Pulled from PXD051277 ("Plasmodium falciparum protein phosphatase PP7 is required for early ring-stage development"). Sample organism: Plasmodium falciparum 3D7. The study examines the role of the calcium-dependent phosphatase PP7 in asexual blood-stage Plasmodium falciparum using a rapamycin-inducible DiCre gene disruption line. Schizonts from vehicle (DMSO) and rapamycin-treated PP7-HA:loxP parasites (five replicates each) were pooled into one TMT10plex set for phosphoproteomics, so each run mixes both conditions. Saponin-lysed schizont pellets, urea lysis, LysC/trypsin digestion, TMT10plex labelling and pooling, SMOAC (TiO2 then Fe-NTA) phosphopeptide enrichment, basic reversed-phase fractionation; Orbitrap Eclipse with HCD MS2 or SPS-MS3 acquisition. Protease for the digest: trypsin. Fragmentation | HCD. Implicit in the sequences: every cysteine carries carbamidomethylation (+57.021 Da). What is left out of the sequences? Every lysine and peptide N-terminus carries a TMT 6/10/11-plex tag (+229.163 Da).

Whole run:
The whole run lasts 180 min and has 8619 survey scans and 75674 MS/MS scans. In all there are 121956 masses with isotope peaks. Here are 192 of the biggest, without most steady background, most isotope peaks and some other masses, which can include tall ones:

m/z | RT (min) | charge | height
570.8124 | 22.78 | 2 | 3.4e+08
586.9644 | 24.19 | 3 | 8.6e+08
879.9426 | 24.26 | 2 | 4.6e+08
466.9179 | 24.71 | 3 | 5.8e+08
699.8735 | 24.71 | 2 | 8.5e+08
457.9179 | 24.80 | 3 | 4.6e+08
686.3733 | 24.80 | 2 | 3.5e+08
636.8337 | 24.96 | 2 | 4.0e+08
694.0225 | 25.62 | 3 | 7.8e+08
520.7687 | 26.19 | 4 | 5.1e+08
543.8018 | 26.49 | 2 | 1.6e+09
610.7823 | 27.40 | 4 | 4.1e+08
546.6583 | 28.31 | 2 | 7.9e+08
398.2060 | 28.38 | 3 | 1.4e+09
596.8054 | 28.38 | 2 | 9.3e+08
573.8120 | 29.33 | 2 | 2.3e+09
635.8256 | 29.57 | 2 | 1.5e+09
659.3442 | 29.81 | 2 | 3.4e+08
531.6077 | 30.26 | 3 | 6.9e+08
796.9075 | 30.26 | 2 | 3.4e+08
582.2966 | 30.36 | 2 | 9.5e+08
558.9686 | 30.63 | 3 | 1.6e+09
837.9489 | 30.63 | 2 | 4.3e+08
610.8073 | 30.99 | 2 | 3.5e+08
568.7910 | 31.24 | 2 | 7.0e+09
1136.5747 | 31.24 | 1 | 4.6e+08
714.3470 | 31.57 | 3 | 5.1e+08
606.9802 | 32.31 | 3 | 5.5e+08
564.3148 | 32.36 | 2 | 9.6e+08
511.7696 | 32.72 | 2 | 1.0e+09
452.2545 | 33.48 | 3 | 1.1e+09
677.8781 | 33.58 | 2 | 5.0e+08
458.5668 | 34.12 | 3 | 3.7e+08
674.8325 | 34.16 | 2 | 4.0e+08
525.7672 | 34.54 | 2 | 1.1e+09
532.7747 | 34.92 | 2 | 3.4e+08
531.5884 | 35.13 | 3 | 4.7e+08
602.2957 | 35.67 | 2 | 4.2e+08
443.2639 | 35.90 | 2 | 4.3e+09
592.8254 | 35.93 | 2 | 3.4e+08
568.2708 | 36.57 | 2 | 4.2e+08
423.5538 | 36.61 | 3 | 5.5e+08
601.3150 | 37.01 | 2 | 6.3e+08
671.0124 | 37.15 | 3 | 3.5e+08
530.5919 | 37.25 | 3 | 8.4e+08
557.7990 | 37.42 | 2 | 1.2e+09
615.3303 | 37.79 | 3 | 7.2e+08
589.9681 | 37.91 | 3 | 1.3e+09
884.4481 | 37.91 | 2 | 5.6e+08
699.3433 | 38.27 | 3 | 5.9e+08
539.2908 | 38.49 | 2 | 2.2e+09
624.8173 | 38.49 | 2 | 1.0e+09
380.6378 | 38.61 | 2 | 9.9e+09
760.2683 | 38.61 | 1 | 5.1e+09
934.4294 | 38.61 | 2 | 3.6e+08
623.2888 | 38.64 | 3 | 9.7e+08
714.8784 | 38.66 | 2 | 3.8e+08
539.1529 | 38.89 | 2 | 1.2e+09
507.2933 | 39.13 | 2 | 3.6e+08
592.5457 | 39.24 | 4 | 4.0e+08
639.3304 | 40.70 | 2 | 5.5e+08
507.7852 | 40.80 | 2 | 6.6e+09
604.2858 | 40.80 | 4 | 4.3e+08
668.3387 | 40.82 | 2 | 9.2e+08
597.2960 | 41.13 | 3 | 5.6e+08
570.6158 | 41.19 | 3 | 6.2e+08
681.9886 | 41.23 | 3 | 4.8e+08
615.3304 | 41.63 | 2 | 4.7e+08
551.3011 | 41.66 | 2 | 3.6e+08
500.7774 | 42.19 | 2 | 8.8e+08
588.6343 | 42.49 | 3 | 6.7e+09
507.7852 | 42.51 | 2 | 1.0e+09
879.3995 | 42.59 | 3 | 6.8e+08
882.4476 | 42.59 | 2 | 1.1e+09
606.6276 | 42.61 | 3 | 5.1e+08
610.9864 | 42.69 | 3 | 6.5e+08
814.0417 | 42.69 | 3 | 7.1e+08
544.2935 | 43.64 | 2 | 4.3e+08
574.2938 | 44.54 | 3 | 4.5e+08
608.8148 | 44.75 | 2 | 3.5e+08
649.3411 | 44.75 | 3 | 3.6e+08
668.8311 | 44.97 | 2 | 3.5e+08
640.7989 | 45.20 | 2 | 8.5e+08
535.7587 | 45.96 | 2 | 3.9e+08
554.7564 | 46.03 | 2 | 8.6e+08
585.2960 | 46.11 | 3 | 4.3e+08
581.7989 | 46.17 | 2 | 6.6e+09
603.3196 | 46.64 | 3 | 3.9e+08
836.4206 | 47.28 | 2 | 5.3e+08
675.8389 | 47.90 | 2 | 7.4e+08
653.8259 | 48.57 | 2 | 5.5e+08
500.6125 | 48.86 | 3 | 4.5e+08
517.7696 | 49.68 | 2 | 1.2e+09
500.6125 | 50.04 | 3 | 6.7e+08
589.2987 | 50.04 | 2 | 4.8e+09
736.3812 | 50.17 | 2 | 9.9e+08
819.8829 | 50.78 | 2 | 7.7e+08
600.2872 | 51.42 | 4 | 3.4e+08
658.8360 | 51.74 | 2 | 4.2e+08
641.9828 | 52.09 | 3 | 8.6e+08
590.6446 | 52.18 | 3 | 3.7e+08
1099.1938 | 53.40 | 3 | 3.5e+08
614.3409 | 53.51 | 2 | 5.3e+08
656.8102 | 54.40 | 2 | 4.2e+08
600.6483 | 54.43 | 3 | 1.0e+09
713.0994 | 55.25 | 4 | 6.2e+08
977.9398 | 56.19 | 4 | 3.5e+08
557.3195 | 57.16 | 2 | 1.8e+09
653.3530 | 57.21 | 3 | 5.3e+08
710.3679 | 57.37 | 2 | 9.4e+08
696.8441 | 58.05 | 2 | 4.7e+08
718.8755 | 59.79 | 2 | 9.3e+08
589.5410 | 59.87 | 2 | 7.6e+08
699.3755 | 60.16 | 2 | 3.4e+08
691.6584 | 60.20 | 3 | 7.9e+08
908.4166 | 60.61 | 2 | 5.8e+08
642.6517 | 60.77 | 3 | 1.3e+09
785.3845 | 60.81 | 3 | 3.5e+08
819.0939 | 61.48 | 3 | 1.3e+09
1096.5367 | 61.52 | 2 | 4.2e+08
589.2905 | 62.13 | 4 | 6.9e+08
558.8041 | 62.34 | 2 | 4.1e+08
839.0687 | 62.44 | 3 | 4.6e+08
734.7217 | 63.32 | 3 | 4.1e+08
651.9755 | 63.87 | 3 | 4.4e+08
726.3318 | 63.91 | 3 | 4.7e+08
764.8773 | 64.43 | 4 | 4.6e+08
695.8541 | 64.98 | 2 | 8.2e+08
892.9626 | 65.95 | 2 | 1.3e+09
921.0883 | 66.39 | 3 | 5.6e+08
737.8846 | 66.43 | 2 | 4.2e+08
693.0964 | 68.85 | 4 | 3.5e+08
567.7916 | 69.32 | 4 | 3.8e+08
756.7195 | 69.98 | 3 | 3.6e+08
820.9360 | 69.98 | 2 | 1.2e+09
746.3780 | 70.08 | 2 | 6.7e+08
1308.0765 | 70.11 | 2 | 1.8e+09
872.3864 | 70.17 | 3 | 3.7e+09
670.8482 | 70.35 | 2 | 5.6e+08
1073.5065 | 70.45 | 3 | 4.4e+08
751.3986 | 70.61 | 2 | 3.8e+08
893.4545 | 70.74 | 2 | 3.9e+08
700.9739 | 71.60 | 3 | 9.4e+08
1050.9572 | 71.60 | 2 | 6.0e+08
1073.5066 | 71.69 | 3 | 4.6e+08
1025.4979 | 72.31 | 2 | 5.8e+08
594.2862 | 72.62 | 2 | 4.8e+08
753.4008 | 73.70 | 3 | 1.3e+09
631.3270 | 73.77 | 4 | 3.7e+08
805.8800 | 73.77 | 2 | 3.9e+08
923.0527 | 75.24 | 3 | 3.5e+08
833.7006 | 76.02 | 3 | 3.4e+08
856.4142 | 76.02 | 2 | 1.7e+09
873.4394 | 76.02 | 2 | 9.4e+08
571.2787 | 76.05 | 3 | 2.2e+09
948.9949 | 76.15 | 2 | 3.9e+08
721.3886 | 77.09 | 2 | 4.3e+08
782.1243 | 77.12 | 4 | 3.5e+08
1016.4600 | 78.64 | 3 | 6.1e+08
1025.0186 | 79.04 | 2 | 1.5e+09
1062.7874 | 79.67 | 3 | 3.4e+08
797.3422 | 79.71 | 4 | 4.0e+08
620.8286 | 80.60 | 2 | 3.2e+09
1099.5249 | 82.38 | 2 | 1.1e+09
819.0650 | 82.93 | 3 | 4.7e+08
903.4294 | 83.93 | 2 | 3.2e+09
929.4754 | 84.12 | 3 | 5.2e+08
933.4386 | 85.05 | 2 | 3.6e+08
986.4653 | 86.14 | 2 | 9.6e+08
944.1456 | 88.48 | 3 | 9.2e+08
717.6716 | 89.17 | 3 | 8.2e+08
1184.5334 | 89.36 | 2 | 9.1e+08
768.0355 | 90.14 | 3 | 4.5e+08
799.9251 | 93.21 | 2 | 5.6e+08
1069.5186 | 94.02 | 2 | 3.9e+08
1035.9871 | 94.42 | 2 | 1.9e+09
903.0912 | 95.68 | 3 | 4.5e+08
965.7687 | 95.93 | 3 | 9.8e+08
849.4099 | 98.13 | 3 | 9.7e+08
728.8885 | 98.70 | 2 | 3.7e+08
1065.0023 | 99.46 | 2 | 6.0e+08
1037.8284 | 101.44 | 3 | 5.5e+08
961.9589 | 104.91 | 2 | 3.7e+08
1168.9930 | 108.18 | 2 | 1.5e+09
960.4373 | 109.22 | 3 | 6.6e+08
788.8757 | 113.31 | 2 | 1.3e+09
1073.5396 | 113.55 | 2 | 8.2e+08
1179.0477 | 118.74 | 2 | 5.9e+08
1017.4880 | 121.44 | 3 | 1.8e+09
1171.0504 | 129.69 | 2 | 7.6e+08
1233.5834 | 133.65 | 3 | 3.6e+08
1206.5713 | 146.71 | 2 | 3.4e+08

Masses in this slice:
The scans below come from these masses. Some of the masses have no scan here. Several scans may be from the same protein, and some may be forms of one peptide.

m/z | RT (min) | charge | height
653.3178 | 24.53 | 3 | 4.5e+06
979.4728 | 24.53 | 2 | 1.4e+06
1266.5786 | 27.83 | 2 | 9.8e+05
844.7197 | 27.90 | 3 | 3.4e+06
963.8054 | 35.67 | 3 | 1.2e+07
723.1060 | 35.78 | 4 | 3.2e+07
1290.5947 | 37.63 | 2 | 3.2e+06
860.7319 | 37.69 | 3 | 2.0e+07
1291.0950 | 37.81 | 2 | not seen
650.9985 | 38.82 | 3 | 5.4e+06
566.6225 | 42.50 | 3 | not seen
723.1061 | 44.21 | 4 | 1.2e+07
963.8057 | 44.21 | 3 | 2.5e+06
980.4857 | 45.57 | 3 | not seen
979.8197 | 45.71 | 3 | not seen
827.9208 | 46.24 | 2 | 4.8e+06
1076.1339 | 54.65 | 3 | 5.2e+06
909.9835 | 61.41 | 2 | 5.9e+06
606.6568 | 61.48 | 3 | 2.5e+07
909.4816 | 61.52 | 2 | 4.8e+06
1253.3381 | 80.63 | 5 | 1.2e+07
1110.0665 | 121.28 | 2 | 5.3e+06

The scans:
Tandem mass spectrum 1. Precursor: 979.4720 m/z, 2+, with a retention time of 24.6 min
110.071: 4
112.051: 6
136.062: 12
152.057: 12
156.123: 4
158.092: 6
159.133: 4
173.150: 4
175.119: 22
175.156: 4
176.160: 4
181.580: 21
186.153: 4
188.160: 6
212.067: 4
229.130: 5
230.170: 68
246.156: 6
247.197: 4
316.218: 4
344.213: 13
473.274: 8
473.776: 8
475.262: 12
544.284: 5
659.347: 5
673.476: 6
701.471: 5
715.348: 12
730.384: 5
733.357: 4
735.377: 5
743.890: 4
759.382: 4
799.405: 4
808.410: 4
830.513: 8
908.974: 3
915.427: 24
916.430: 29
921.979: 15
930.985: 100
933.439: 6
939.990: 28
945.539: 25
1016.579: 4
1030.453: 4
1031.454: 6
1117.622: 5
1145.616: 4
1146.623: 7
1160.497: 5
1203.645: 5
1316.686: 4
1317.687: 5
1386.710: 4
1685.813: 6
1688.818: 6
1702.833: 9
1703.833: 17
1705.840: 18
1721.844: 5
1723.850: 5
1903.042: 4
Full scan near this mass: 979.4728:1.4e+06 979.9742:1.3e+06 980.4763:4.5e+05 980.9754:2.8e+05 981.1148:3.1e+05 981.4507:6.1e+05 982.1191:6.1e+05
ID: NKEDAEGNS[Phospho]TQAR [secure]
From: Protein PFC0760c (PFC0760c, O77384)
Fragment matches: 158.09 = y1-NH3; 175.12 = y1; 229.13 = y2-NH3; 230.17 = tag ion; 246.16 = y2; 316.22 = a1; 344.21 = b1; 475.26 = y4; 544.28 = y5-H3PO4; 673.48 = a2; 701.47 = b2; 715.35 = y7-H3PO4; 830.51 = b3; 915.43 = y9-H3PO4; 945.54 = b4; 1016.58 = b5; 1030.45 = y10-H3PO4; 1117.62 = a6; 1145.62 = b6; 1316.69 = b8; 1317.69 = b8 isotope

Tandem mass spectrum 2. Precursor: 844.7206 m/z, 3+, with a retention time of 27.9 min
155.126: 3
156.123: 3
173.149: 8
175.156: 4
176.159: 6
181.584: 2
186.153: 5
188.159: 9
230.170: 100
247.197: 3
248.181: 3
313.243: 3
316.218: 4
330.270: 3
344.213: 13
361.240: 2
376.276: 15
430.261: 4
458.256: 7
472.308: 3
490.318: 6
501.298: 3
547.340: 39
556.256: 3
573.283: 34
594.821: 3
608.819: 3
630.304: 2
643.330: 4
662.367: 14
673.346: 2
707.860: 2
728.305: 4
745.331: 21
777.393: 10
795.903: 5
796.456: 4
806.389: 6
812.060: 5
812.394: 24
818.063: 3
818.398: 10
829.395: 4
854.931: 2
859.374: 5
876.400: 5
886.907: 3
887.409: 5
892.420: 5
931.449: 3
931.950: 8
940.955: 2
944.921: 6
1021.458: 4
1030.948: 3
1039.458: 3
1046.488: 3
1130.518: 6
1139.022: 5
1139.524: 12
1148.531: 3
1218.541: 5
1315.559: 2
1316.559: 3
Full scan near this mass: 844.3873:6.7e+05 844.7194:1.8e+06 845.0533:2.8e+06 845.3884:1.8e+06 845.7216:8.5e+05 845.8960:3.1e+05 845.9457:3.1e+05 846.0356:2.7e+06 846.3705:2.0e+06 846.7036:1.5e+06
ID: NNDGDNKS[Phospho]QEDDDGNK [secure]
From: Protein PFC0760c (PFC0760c, O77384)
Fragment matches: 230.17 = tag ion; 316.22 = a1; 344.21 = b1; 376.28 = y1; 430.26 = a2; 458.26 = b2; 472.31 = y2-H2O; 490.32 = y2; 547.34 = y3; 556.26 = b3-NH3; 573.28 = b3; 608.82 = b7++; 630.30 = b4; 643.33 = b8-H3PO4++; 662.37 = y4; 728.31 = b5-NH3; 745.33 = b5; 777.39 = y5; 812.06 = p-H3PO4+++; 829.40 = b11-H3PO4++; 859.37 = b6; 886.91 = b12-H3PO4++; 887.41 = b12-H3PO4++ isotope; 892.42 = y6; 931.45 = y13-H3PO4++; 1021.46 = y7; 1218.54 = y9-H3PO4

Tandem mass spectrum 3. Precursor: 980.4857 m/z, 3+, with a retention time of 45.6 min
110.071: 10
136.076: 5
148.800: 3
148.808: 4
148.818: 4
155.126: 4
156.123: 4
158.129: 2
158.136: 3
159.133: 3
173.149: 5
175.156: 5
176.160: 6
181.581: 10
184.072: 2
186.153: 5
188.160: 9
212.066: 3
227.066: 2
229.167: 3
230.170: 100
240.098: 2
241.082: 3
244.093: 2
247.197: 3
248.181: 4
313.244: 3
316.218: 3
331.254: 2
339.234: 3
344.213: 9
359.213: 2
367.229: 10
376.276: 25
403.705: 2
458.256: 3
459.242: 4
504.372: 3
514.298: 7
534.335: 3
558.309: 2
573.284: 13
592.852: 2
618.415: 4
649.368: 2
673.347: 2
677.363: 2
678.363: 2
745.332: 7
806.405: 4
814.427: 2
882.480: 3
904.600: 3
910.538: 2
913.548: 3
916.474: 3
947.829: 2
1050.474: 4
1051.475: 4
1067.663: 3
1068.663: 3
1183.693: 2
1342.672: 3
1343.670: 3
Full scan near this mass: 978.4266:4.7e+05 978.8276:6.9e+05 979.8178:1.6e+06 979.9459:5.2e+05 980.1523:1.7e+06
ID: NNDGDNKS[Phospho]QEDDYGNKK at M+2 [secure]
From: Protein PFC0760c (PFC0760c, O77384)
Fragment matches: 136.08 = imm(Y); 230.17 = tag ion; 316.22 = a1; 344.21 = b1; 376.28 = y1; 458.26 = b2; 534.34 = y5++; 573.28 = b3; 649.37 = y7++; 745.33 = b5; 904.60 = y4; 1067.66 = y5; 1068.66 = y5 isotope

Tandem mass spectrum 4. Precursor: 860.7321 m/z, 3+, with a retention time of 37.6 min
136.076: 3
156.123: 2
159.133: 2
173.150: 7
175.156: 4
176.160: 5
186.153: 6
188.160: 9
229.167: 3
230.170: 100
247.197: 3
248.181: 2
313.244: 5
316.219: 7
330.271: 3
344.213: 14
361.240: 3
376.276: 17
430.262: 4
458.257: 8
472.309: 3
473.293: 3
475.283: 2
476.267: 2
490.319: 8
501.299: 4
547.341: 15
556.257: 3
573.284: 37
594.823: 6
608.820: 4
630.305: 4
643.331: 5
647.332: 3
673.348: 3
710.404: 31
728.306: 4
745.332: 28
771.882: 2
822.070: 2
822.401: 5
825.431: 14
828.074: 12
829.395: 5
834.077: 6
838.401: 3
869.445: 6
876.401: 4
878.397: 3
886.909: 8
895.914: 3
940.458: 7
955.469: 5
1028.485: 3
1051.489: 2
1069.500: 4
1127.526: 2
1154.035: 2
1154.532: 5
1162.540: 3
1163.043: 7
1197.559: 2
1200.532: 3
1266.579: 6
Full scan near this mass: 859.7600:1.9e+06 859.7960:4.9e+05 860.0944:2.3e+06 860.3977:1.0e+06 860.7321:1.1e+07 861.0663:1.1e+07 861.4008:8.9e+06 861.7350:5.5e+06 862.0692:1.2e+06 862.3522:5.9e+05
ID: NNDGDNKS[Phospho]QEDDYGNK [secure]
From: Protein PFC0760c (PFC0760c, O77384)
Fragment matches: 136.08 = imm(Y); 230.17 = tag ion; 316.22 = a1; 344.21 = b1; 376.28 = y1; 430.26 = a2; 458.26 = b2; 472.31 = y2-H2O; 473.29 = y2-NH3; 490.32 = y2; 547.34 = y3; 556.26 = b3-NH3; 573.28 = b3; 608.82 = b7++; 630.31 = b4; 643.33 = b8-H3PO4++; 710.40 = y4; 728.31 = b5-NH3; 745.33 = b5; 771.88 = b10-H3PO4++; 825.43 = y5; 828.07 = p-H3PO4+++; 829.40 = b11-H3PO4++; 869.45 = y11-H3PO4++; 886.91 = b12-H3PO4++; 940.46 = y6; 955.47 = y13-H3PO4++; 1051.49 = y7-H2O; 1069.50 = y7; 1197.56 = y8; 1266.58 = y9-H3PO4

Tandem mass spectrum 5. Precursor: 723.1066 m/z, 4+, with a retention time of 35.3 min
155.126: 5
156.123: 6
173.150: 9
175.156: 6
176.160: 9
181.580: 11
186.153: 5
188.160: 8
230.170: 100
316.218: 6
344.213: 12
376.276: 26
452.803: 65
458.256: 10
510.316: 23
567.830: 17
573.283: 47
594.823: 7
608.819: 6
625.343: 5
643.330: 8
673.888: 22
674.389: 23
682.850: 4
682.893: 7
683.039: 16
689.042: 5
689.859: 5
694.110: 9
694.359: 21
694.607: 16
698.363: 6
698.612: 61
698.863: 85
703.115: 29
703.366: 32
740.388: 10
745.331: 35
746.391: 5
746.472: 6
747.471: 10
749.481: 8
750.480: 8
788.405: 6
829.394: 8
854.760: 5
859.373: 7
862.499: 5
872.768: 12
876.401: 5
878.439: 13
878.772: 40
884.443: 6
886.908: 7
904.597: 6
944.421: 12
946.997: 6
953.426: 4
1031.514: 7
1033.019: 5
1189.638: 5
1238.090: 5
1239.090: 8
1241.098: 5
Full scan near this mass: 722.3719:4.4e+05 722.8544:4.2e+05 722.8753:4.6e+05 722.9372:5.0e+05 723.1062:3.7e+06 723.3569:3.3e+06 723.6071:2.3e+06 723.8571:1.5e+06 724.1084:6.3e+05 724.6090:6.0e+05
Compared with scan 2, this peptide measures about 357.26 Da heavier. Recurring here: scan 2's b1, b2, b3, b5, b6, b7++ and y1. Shifted by that mass: that scan's y3 to 904.60 (y4 here).
ID: NNDGDNKS[Phospho]QEDDDGNKK [secure]
From: Protein PFC0760c (PFC0760c, O77384)
Fragment matches: 230.17 = tag ion; 316.22 = a1; 344.21 = b1; 376.28 = y1; 452.80 = y4++; 458.26 = b2; 510.32 = y5++; 567.83 = y6++; 573.28 = b3; 608.82 = b7++; 625.34 = y7++; 643.33 = b8-H3PO4++; 689.86 = y8++; 698.61 = p-H3PO4++++; 698.86 = p-H3PO4++++ isotope; 745.33 = b5; 788.41 = y10-H3PO4++; 829.39 = b11-H3PO4++; 859.37 = b6; 886.91 = b12-H3PO4++; 904.60 = y4; 944.42 = b13-H3PO4++

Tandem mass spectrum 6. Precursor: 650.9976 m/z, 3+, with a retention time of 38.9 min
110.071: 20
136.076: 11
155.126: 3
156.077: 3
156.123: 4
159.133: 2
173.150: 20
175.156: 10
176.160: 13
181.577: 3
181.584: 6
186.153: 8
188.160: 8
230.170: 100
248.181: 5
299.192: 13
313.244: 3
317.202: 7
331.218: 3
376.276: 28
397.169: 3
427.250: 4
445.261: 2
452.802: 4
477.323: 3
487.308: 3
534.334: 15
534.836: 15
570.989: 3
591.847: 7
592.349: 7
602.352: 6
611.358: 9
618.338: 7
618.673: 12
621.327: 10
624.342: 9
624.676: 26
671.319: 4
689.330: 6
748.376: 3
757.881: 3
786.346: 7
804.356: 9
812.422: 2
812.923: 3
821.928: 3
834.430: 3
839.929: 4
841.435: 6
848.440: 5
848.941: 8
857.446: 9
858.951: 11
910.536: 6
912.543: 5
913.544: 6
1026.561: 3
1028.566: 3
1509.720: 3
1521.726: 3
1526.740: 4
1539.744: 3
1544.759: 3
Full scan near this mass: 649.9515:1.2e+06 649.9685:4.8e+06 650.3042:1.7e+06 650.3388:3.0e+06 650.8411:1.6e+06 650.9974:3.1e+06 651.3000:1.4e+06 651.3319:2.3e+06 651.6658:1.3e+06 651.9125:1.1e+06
ID: SQEDDY[Phospho]GNKK [probable]; else S[Phospho]QEDDYGNKK [outside chance]
From: Protein PFC0760c (PFC0760c, O77384)
Fragment matches (best match): 136.08 = imm(Y); 230.17 = tag ion; 317.20 = b1; 376.28 = y1; 427.25 = b2-H2O; 445.26 = b2; 452.80 = y4++; 618.34 = p-H3PO4+++; 618.67 = p-H3PO4+++ isotope; 671.32 = b4-H2O; 689.33 = b4; 786.35 = b5-H2O; 804.36 = b5

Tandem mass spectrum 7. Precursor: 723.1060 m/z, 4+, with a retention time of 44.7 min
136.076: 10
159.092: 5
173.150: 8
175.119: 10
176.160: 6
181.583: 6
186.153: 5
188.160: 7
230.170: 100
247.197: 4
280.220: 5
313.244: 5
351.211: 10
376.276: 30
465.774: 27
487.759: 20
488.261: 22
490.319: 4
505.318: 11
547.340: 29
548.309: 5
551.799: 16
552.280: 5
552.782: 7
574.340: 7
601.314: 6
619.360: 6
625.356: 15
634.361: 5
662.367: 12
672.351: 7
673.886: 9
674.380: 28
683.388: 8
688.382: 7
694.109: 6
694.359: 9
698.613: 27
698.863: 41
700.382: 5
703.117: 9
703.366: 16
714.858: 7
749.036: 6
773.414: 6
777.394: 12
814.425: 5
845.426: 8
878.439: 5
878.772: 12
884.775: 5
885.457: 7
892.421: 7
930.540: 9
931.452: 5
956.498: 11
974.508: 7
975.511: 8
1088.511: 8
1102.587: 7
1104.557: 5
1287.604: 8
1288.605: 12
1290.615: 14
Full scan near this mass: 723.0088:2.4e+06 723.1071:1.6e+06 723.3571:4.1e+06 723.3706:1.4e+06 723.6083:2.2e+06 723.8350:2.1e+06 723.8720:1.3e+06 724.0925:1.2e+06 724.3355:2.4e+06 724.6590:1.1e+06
Relative to scan 2, the neutral mass is about 357.25 Da heavier. Recurring here: scan 2's y1, y2, y3, y4, y5 and y6. Shifted by that mass: that scan's b3 to 930.54 (b4 here), b5 to 1102.59 (b6 here).
ID: KNNDGDNKS[Phospho]QEDDDGNK [secure]
From: Protein PFC0760c (PFC0760c, O77384)
Fragment matches: 230.17 = tag ion; 376.28 = y1; 465.77 = b4++; 490.32 = y2; 547.34 = y3; 551.80 = b6++; 662.37 = y4; 698.61 = p-H3PO4++++; 698.86 = p-H3PO4++++ isotope; 777.39 = y5; 845.43 = y11-H3PO4++; 892.42 = y6; 930.54 = b4; 931.45 = y13-H3PO4++; 1102.59 = b6

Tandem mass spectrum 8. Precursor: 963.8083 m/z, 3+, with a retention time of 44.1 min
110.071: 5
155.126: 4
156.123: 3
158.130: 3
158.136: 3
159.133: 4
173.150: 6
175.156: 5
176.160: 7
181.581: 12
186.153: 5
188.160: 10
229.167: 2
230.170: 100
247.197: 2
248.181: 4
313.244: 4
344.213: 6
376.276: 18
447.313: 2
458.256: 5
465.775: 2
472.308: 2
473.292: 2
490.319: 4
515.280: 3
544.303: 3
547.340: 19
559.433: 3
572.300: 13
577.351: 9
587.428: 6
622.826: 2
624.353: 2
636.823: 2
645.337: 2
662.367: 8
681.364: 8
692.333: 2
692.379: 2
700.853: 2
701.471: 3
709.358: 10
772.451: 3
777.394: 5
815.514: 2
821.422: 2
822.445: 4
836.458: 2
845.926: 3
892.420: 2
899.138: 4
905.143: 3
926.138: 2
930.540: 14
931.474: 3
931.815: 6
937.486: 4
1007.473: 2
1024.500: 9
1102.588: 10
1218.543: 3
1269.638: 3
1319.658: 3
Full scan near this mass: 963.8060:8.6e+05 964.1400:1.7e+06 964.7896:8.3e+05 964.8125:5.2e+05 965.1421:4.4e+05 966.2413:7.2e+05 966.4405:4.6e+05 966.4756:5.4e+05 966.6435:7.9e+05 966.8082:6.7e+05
The same neutral mass as scan 7, at another charge. Recurring here: scan 7's b4++, b6, y1, y2, y3, y4, y5 and y6.
ID: KNNDGDNKS[Phospho]QEDDDGNK [secure]
From: Protein PFC0760c (PFC0760c, O77384)
Fragment matches: 230.17 = tag ion; 376.28 = y1; 465.78 = b4++; 472.31 = y2-H2O; 473.29 = y2-NH3; 490.32 = y2; 547.34 = y3; 559.43 = a1; 587.43 = b1; 645.34 = y4-NH3; 662.37 = y4; 701.47 = b2; 777.39 = y5; 815.51 = b3; 892.42 = y6; 930.54 = b4; 1102.59 = b6; 1218.54 = y9-H3PO4

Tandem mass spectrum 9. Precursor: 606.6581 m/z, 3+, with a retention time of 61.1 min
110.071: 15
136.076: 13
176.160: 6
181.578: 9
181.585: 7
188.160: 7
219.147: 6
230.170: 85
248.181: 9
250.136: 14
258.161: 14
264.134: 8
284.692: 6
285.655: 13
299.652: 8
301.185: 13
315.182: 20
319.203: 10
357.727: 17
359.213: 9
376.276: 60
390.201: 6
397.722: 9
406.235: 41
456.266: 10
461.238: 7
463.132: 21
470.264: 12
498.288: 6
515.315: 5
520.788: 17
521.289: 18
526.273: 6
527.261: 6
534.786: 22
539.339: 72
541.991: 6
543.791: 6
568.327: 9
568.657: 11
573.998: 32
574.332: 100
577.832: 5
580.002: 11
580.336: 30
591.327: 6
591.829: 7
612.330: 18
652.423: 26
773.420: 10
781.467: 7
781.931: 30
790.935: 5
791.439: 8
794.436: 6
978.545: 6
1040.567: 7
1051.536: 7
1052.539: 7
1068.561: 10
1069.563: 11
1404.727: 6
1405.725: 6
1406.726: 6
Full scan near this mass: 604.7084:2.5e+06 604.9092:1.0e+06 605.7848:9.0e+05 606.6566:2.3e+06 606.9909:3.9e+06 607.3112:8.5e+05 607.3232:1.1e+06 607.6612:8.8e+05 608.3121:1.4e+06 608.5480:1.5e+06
ID: ERNLS[Phospho]QEIYK [secure]
From: Protein PFC0760c (PFC0760c, O77384)
Fragment matches: 136.08 = imm(Y); 230.17 = tag ion; 258.16 = b2++; 315.18 = b3++; 359.21 = b1; 376.28 = y1; 406.24 = b5-H3PO4++; 470.26 = b6-H3PO4++; 498.29 = b2-NH3; 515.32 = b2; 534.79 = b7-H3PO4++; 539.34 = y2; 574.00 = p-H3PO4+++; 591.33 = b8-H3PO4++; 591.83 = b8-H3PO4++ isotope; 612.33 = b3-NH3; 652.42 = y3; 781.47 = y4; 978.55 = y6-H3PO4; 1068.56 = b7-H3PO4; 1069.56 = b7-H3PO4 isotope

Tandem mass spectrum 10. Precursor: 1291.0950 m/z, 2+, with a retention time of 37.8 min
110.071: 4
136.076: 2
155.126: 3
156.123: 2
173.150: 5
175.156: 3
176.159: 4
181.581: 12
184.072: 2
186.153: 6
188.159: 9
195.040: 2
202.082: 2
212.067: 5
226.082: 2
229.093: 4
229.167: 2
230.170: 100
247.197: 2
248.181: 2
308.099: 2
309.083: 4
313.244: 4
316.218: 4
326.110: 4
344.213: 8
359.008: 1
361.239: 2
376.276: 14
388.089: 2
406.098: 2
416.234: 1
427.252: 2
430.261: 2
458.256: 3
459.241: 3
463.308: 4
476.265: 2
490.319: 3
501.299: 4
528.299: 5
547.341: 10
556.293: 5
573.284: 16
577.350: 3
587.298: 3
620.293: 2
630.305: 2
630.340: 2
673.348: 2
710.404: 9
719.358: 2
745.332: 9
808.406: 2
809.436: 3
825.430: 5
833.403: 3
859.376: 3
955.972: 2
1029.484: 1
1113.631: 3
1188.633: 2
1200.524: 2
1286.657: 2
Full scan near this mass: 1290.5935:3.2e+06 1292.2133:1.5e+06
ID: NNDGDNKS[Phospho]QEDDYGNK at M+1 [secure]
From: Protein PFC0760c (PFC0760c, O77384)
Fragment matches: 136.08 = imm(Y); 230.17 = tag ion; 316.22 = a1; 344.21 = b1; 376.28 = y1; 430.26 = a2; 458.26 = b2; 490.32 = y2; 547.34 = y3; 573.28 = b3; 630.31 = b4; 710.40 = y4; 745.33 = b5; 808.41 = y5-NH3; 825.43 = y5; 859.38 = b6

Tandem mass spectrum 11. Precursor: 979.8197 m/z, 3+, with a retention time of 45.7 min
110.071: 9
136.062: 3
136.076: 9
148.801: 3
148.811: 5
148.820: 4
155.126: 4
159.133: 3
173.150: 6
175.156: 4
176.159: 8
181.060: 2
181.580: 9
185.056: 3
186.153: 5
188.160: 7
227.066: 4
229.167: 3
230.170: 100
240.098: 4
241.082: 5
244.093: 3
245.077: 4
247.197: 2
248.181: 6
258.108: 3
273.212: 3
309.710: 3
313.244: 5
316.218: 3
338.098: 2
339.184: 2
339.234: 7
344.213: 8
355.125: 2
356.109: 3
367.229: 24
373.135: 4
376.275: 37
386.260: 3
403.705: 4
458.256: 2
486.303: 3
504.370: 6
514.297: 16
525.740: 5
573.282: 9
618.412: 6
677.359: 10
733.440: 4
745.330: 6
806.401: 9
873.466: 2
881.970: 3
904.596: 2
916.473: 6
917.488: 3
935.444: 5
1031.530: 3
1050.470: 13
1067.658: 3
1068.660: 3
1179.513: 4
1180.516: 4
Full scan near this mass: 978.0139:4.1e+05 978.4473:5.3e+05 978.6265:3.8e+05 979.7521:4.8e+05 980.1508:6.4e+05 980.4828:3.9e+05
Relative to scan 4, this peptide measures about 357.26 Da heavier. Shared peaks include scan 4's b1, b2, b3, b5 and y1. Shifted by that mass: scan 4's y3 to 904.60 (y4 here), y4 to 1067.66 (y5 here).
ID: NNDGDNKS[Phospho]QEDDYGNKK [favoured]; else NNDGDNKSQEDDY[Phospho]GNKK [outside chance]
From: Protein PFC0760c (PFC0760c, O77384)
Fragment matches (best match): 136.08 = imm(Y); 230.17 = tag ion; 316.22 = a1; 344.21 = b1; 376.28 = y1; 458.26 = b2; 573.28 = b3; 745.33 = b5; 904.60 = y4; 1031.53 = y11-NH3++; 1067.66 = y5; 1068.66 = y5 isotope

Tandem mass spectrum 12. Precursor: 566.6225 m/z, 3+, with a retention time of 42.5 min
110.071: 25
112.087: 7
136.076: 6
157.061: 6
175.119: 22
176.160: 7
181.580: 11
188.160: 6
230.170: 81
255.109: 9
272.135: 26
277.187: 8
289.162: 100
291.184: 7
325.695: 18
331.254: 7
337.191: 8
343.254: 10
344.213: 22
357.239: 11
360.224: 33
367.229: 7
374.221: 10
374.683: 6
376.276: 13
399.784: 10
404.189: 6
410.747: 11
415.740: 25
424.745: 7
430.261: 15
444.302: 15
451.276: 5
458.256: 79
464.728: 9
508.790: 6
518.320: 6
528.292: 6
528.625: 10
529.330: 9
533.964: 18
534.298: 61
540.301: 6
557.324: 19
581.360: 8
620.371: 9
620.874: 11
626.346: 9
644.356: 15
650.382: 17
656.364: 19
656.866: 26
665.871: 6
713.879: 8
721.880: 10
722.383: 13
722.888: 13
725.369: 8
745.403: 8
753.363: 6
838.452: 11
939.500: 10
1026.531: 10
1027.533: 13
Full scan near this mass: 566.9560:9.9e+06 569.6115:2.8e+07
ID: NNVSTLS[Phospho]LRDNR [probable]
From: Protein PFC0760c (PFC0760c, O77384)
Fragment matches: 112.09 = imm(R-NH3); 175.12 = y1; 230.17 = tag ion; 272.14 = y2-NH3; 289.16 = y2; 337.19 = y5++; 344.21 = b1; 404.19 = y3; 430.26 = a2; 458.26 = b2; 529.33 = a3; 533.96 = p-H3PO4+++; 540.30 = b3-NH3; 557.32 = b3; 626.35 = b4-H2O; 644.36 = b4; 656.36 = b10-H3PO4++; 656.87 = b10-H3PO4++ isotope; 745.40 = b5; 753.36 = b11-H2O++

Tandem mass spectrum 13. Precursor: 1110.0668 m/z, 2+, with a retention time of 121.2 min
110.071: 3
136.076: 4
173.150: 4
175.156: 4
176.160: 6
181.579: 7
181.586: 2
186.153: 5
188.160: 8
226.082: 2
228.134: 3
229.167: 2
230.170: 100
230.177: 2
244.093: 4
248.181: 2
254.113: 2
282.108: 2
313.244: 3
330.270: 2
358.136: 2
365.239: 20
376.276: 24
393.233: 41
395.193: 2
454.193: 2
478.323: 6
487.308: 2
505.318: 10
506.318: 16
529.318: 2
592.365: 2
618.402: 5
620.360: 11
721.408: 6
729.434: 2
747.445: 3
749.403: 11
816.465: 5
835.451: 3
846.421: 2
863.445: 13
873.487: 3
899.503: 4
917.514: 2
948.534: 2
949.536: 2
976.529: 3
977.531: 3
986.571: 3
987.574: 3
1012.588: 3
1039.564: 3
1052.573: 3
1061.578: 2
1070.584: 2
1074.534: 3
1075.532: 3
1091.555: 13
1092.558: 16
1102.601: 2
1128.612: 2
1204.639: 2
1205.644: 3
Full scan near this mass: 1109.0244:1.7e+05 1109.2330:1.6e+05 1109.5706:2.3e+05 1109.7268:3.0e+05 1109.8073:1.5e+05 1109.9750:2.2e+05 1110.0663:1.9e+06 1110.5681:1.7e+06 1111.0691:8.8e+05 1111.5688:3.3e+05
ID: YINENIDLTS[Phospho]ELEK [probable]; else YINENIDLT[Phospho]SELEK [outside chance]
From: Protein PFC0760c (PFC0760c, O77384)
Fragment matches (best match): 136.08 = imm(Y); 226.08 = int NE-H2O; 228.13 = int IN; 230.17 = tag ion; 244.09 = int NE; 358.14 = int NEN; 365.24 = a1; 376.28 = y1; 393.23 = b1; 478.32 = a2; 487.31 = y2-H2O; 505.32 = y2; 506.32 = b2; 592.37 = a3; 618.40 = y3; 620.36 = b3; 721.41 = a4; 729.43 = y4-H2O; 747.45 = y4; 749.40 = b4; 816.47 = y5-H3PO4; 835.45 = a5; 846.42 = b5-NH3; 863.45 = b5; 917.51 = y6-H3PO4; 948.53 = a6; 949.54 = a6 isotope; 976.53 = b6; 977.53 = b6 isotope; 1074.53 = b7-NH3; 1075.53 = b7-NH3 isotope; 1091.56 = b7; 1092.56 = b7 isotope; 1204.64 = b8

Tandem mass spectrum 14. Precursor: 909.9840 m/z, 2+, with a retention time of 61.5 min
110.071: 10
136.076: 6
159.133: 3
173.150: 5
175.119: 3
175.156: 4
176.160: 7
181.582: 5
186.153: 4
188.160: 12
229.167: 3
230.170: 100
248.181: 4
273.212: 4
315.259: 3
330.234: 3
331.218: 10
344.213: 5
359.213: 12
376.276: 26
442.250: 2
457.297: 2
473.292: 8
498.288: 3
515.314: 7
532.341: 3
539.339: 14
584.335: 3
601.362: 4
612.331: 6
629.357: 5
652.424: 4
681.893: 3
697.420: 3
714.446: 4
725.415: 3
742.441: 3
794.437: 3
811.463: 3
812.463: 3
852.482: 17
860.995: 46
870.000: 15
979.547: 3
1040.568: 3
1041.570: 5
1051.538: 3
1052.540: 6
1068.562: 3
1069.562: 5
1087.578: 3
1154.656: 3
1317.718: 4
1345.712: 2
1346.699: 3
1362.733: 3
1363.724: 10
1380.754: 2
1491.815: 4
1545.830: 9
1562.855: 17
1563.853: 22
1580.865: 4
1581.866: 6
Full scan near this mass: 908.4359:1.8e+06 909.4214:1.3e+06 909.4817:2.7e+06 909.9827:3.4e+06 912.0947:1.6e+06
ID: ERNLS[Phospho]QEIYK at M+1 [favoured]
From: Protein PFC0760c (PFC0760c, O77384), if the peptide is right
Fragment matches: 136.08 = imm(Y); 230.17 = tag ion; 331.22 = a1; 359.21 = b1; 376.28 = y1; 498.29 = b2-NH3; 515.31 = b2; 539.34 = y2; 601.36 = a3; 612.33 = b3-NH3; 629.36 = b3; 652.42 = y3; 714.45 = a4; 725.42 = b4-NH3; 742.44 = b4; 811.46 = b5-H3PO4; 812.46 = b5-H3PO4 isotope; 1068.56 = b7-H3PO4; 1069.56 = b7-H3PO4 isotope

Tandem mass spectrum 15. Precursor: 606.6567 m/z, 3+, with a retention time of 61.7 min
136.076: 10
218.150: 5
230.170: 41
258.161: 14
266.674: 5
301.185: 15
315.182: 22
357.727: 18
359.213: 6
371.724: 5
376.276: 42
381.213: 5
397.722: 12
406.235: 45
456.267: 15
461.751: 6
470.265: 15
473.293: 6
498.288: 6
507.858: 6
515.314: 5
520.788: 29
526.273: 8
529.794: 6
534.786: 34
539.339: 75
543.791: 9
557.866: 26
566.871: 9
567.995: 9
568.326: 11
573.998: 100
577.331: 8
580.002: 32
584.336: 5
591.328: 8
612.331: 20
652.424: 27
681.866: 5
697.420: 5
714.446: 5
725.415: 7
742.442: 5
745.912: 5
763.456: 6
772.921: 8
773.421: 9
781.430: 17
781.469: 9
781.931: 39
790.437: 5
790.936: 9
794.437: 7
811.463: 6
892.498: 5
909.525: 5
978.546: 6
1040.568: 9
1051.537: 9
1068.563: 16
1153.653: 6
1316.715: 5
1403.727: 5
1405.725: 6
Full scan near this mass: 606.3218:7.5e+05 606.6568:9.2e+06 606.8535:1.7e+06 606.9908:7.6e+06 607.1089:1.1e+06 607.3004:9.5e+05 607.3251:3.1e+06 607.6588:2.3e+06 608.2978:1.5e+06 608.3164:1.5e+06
The same precursor as scan 9. Shared peaks include that scan's b1, b2, b2++, b3++, y1, y2, y3 and y4.
ID: ERNLS[Phospho]QEIYK [secure]
From: Protein PFC0760c (PFC0760c, O77384)
Fragment matches: 136.08 = imm(Y); 230.17 = tag ion; 258.16 = b2++; 315.18 = b3++; 359.21 = b1; 371.72 = b4++; 376.28 = y1; 406.24 = b5-H3PO4++; 470.27 = b6-H3PO4++; 498.29 = b2-NH3; 515.31 = b2; 534.79 = b7-H3PO4++; 539.34 = y2; 574.00 = p-H3PO4+++; 591.33 = b8-H3PO4++; 612.33 = b3-NH3; 652.42 = y3; 714.45 = a4; 725.42 = b4-NH3; 742.44 = b4; 763.46 = y4-H2O; 781.47 = y4; 811.46 = b5-H3PO4; 892.50 = y5-NH3; 909.53 = y5; 978.55 = y6-H3PO4; 1068.56 = b7-H3PO4

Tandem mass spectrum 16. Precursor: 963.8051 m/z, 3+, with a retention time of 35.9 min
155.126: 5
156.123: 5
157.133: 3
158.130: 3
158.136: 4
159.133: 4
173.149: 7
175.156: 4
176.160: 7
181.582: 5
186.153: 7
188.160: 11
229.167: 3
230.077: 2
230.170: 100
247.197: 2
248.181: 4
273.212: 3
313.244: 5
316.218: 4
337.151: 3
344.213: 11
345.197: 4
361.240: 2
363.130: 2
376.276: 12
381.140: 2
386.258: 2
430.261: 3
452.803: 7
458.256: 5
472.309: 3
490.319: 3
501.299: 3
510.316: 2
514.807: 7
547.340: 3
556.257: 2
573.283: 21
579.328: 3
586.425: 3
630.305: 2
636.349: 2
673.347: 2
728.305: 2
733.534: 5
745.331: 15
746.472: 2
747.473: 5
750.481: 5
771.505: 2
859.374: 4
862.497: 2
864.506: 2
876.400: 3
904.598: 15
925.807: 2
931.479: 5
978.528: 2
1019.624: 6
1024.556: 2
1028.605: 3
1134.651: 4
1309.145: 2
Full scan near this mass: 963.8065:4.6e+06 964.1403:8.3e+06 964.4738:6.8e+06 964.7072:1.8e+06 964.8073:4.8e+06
Same neutral mass as scan 5, in a different charge state. Recurring here: scan 5's b2, b3, b5, b6, y1, y4, y4++ and y5++.
ID: NNDGDNKS[Phospho]QEDDDGNKK [secure]
From: Protein PFC0760c (PFC0760c, O77384)
Fragment matches: 230.17 = tag ion; 316.22 = a1; 344.21 = b1; 376.28 = y1; 430.26 = a2; 452.80 = y4++; 458.26 = b2; 510.32 = y5++; 556.26 = b3-NH3; 573.28 = b3; 630.31 = b4; 728.31 = b5-NH3; 733.53 = y2; 745.33 = b5; 859.37 = b6; 904.60 = y4; 1019.62 = y5; 1134.65 = y6

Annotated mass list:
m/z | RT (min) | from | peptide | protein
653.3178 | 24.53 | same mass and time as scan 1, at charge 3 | NKEDAEGNS[Phospho]TQAR | PFC0760c
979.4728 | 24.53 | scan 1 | NKEDAEGNS[Phospho]TQAR | PFC0760c
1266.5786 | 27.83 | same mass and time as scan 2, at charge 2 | NNDGDNKS[Phospho]QEDDDGNK | PFC0760c
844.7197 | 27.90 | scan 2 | NNDGDNKS[Phospho]QEDDDGNK | PFC0760c
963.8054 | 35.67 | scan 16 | NNDGDNKS[Phospho]QEDDDGNKK | PFC0760c
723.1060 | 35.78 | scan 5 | NNDGDNKS[Phospho]QEDDDGNKK | PFC0760c
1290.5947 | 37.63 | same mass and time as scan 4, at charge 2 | NNDGDNKS[Phospho]QEDDYGNK | PFC0760c
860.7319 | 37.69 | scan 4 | NNDGDNKS[Phospho]QEDDYGNK | PFC0760c
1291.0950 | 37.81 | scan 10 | NNDGDNKS[Phospho]QEDDYGNK at M+1 | PFC0760c
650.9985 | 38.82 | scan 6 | SQEDDY[Phospho]GNKK (site uncertain) | PFC0760c
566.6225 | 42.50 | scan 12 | NNVSTLS[Phospho]LRDNR | PFC0760c
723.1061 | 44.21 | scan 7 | KNNDGDNKS[Phospho]QEDDDGNK | PFC0760c
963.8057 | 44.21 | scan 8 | KNNDGDNKS[Phospho]QEDDDGNK | PFC0760c
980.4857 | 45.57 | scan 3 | NNDGDNKS[Phospho]QEDDYGNKK at M+2 | PFC0760c
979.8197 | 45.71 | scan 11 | NNDGDNKS[Phospho]QEDDYGNKK (site uncertain) | PFC0760c
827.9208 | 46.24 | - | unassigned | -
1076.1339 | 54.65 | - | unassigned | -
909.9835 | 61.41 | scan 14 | ERNLS[Phospho]QEIYK at M+1 (uncertain) | PFC0760c, if the peptide is right
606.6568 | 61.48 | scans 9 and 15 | ERNLS[Phospho]QEIYK | PFC0760c
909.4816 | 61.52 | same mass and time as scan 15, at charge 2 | ERNLS[Phospho]QEIYK | PFC0760c
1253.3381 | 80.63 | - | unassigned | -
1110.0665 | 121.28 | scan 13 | YINENIDLTS[Phospho]ELEK (site uncertain) | PFC0760c

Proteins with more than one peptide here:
- Scans 1, 2, 3, 4, 5, 6, 7, 8, 9, 10, 11, 12, 13, 15 and 16: 10 peptides of Protein PFC0760c (PFC0760c, O77384). These scans cover residues 1041-1058, 1078-1094, 1430-1441, 1492-1504 and 2168-2191 of its 3394 residues. Scan 14 may belong here too.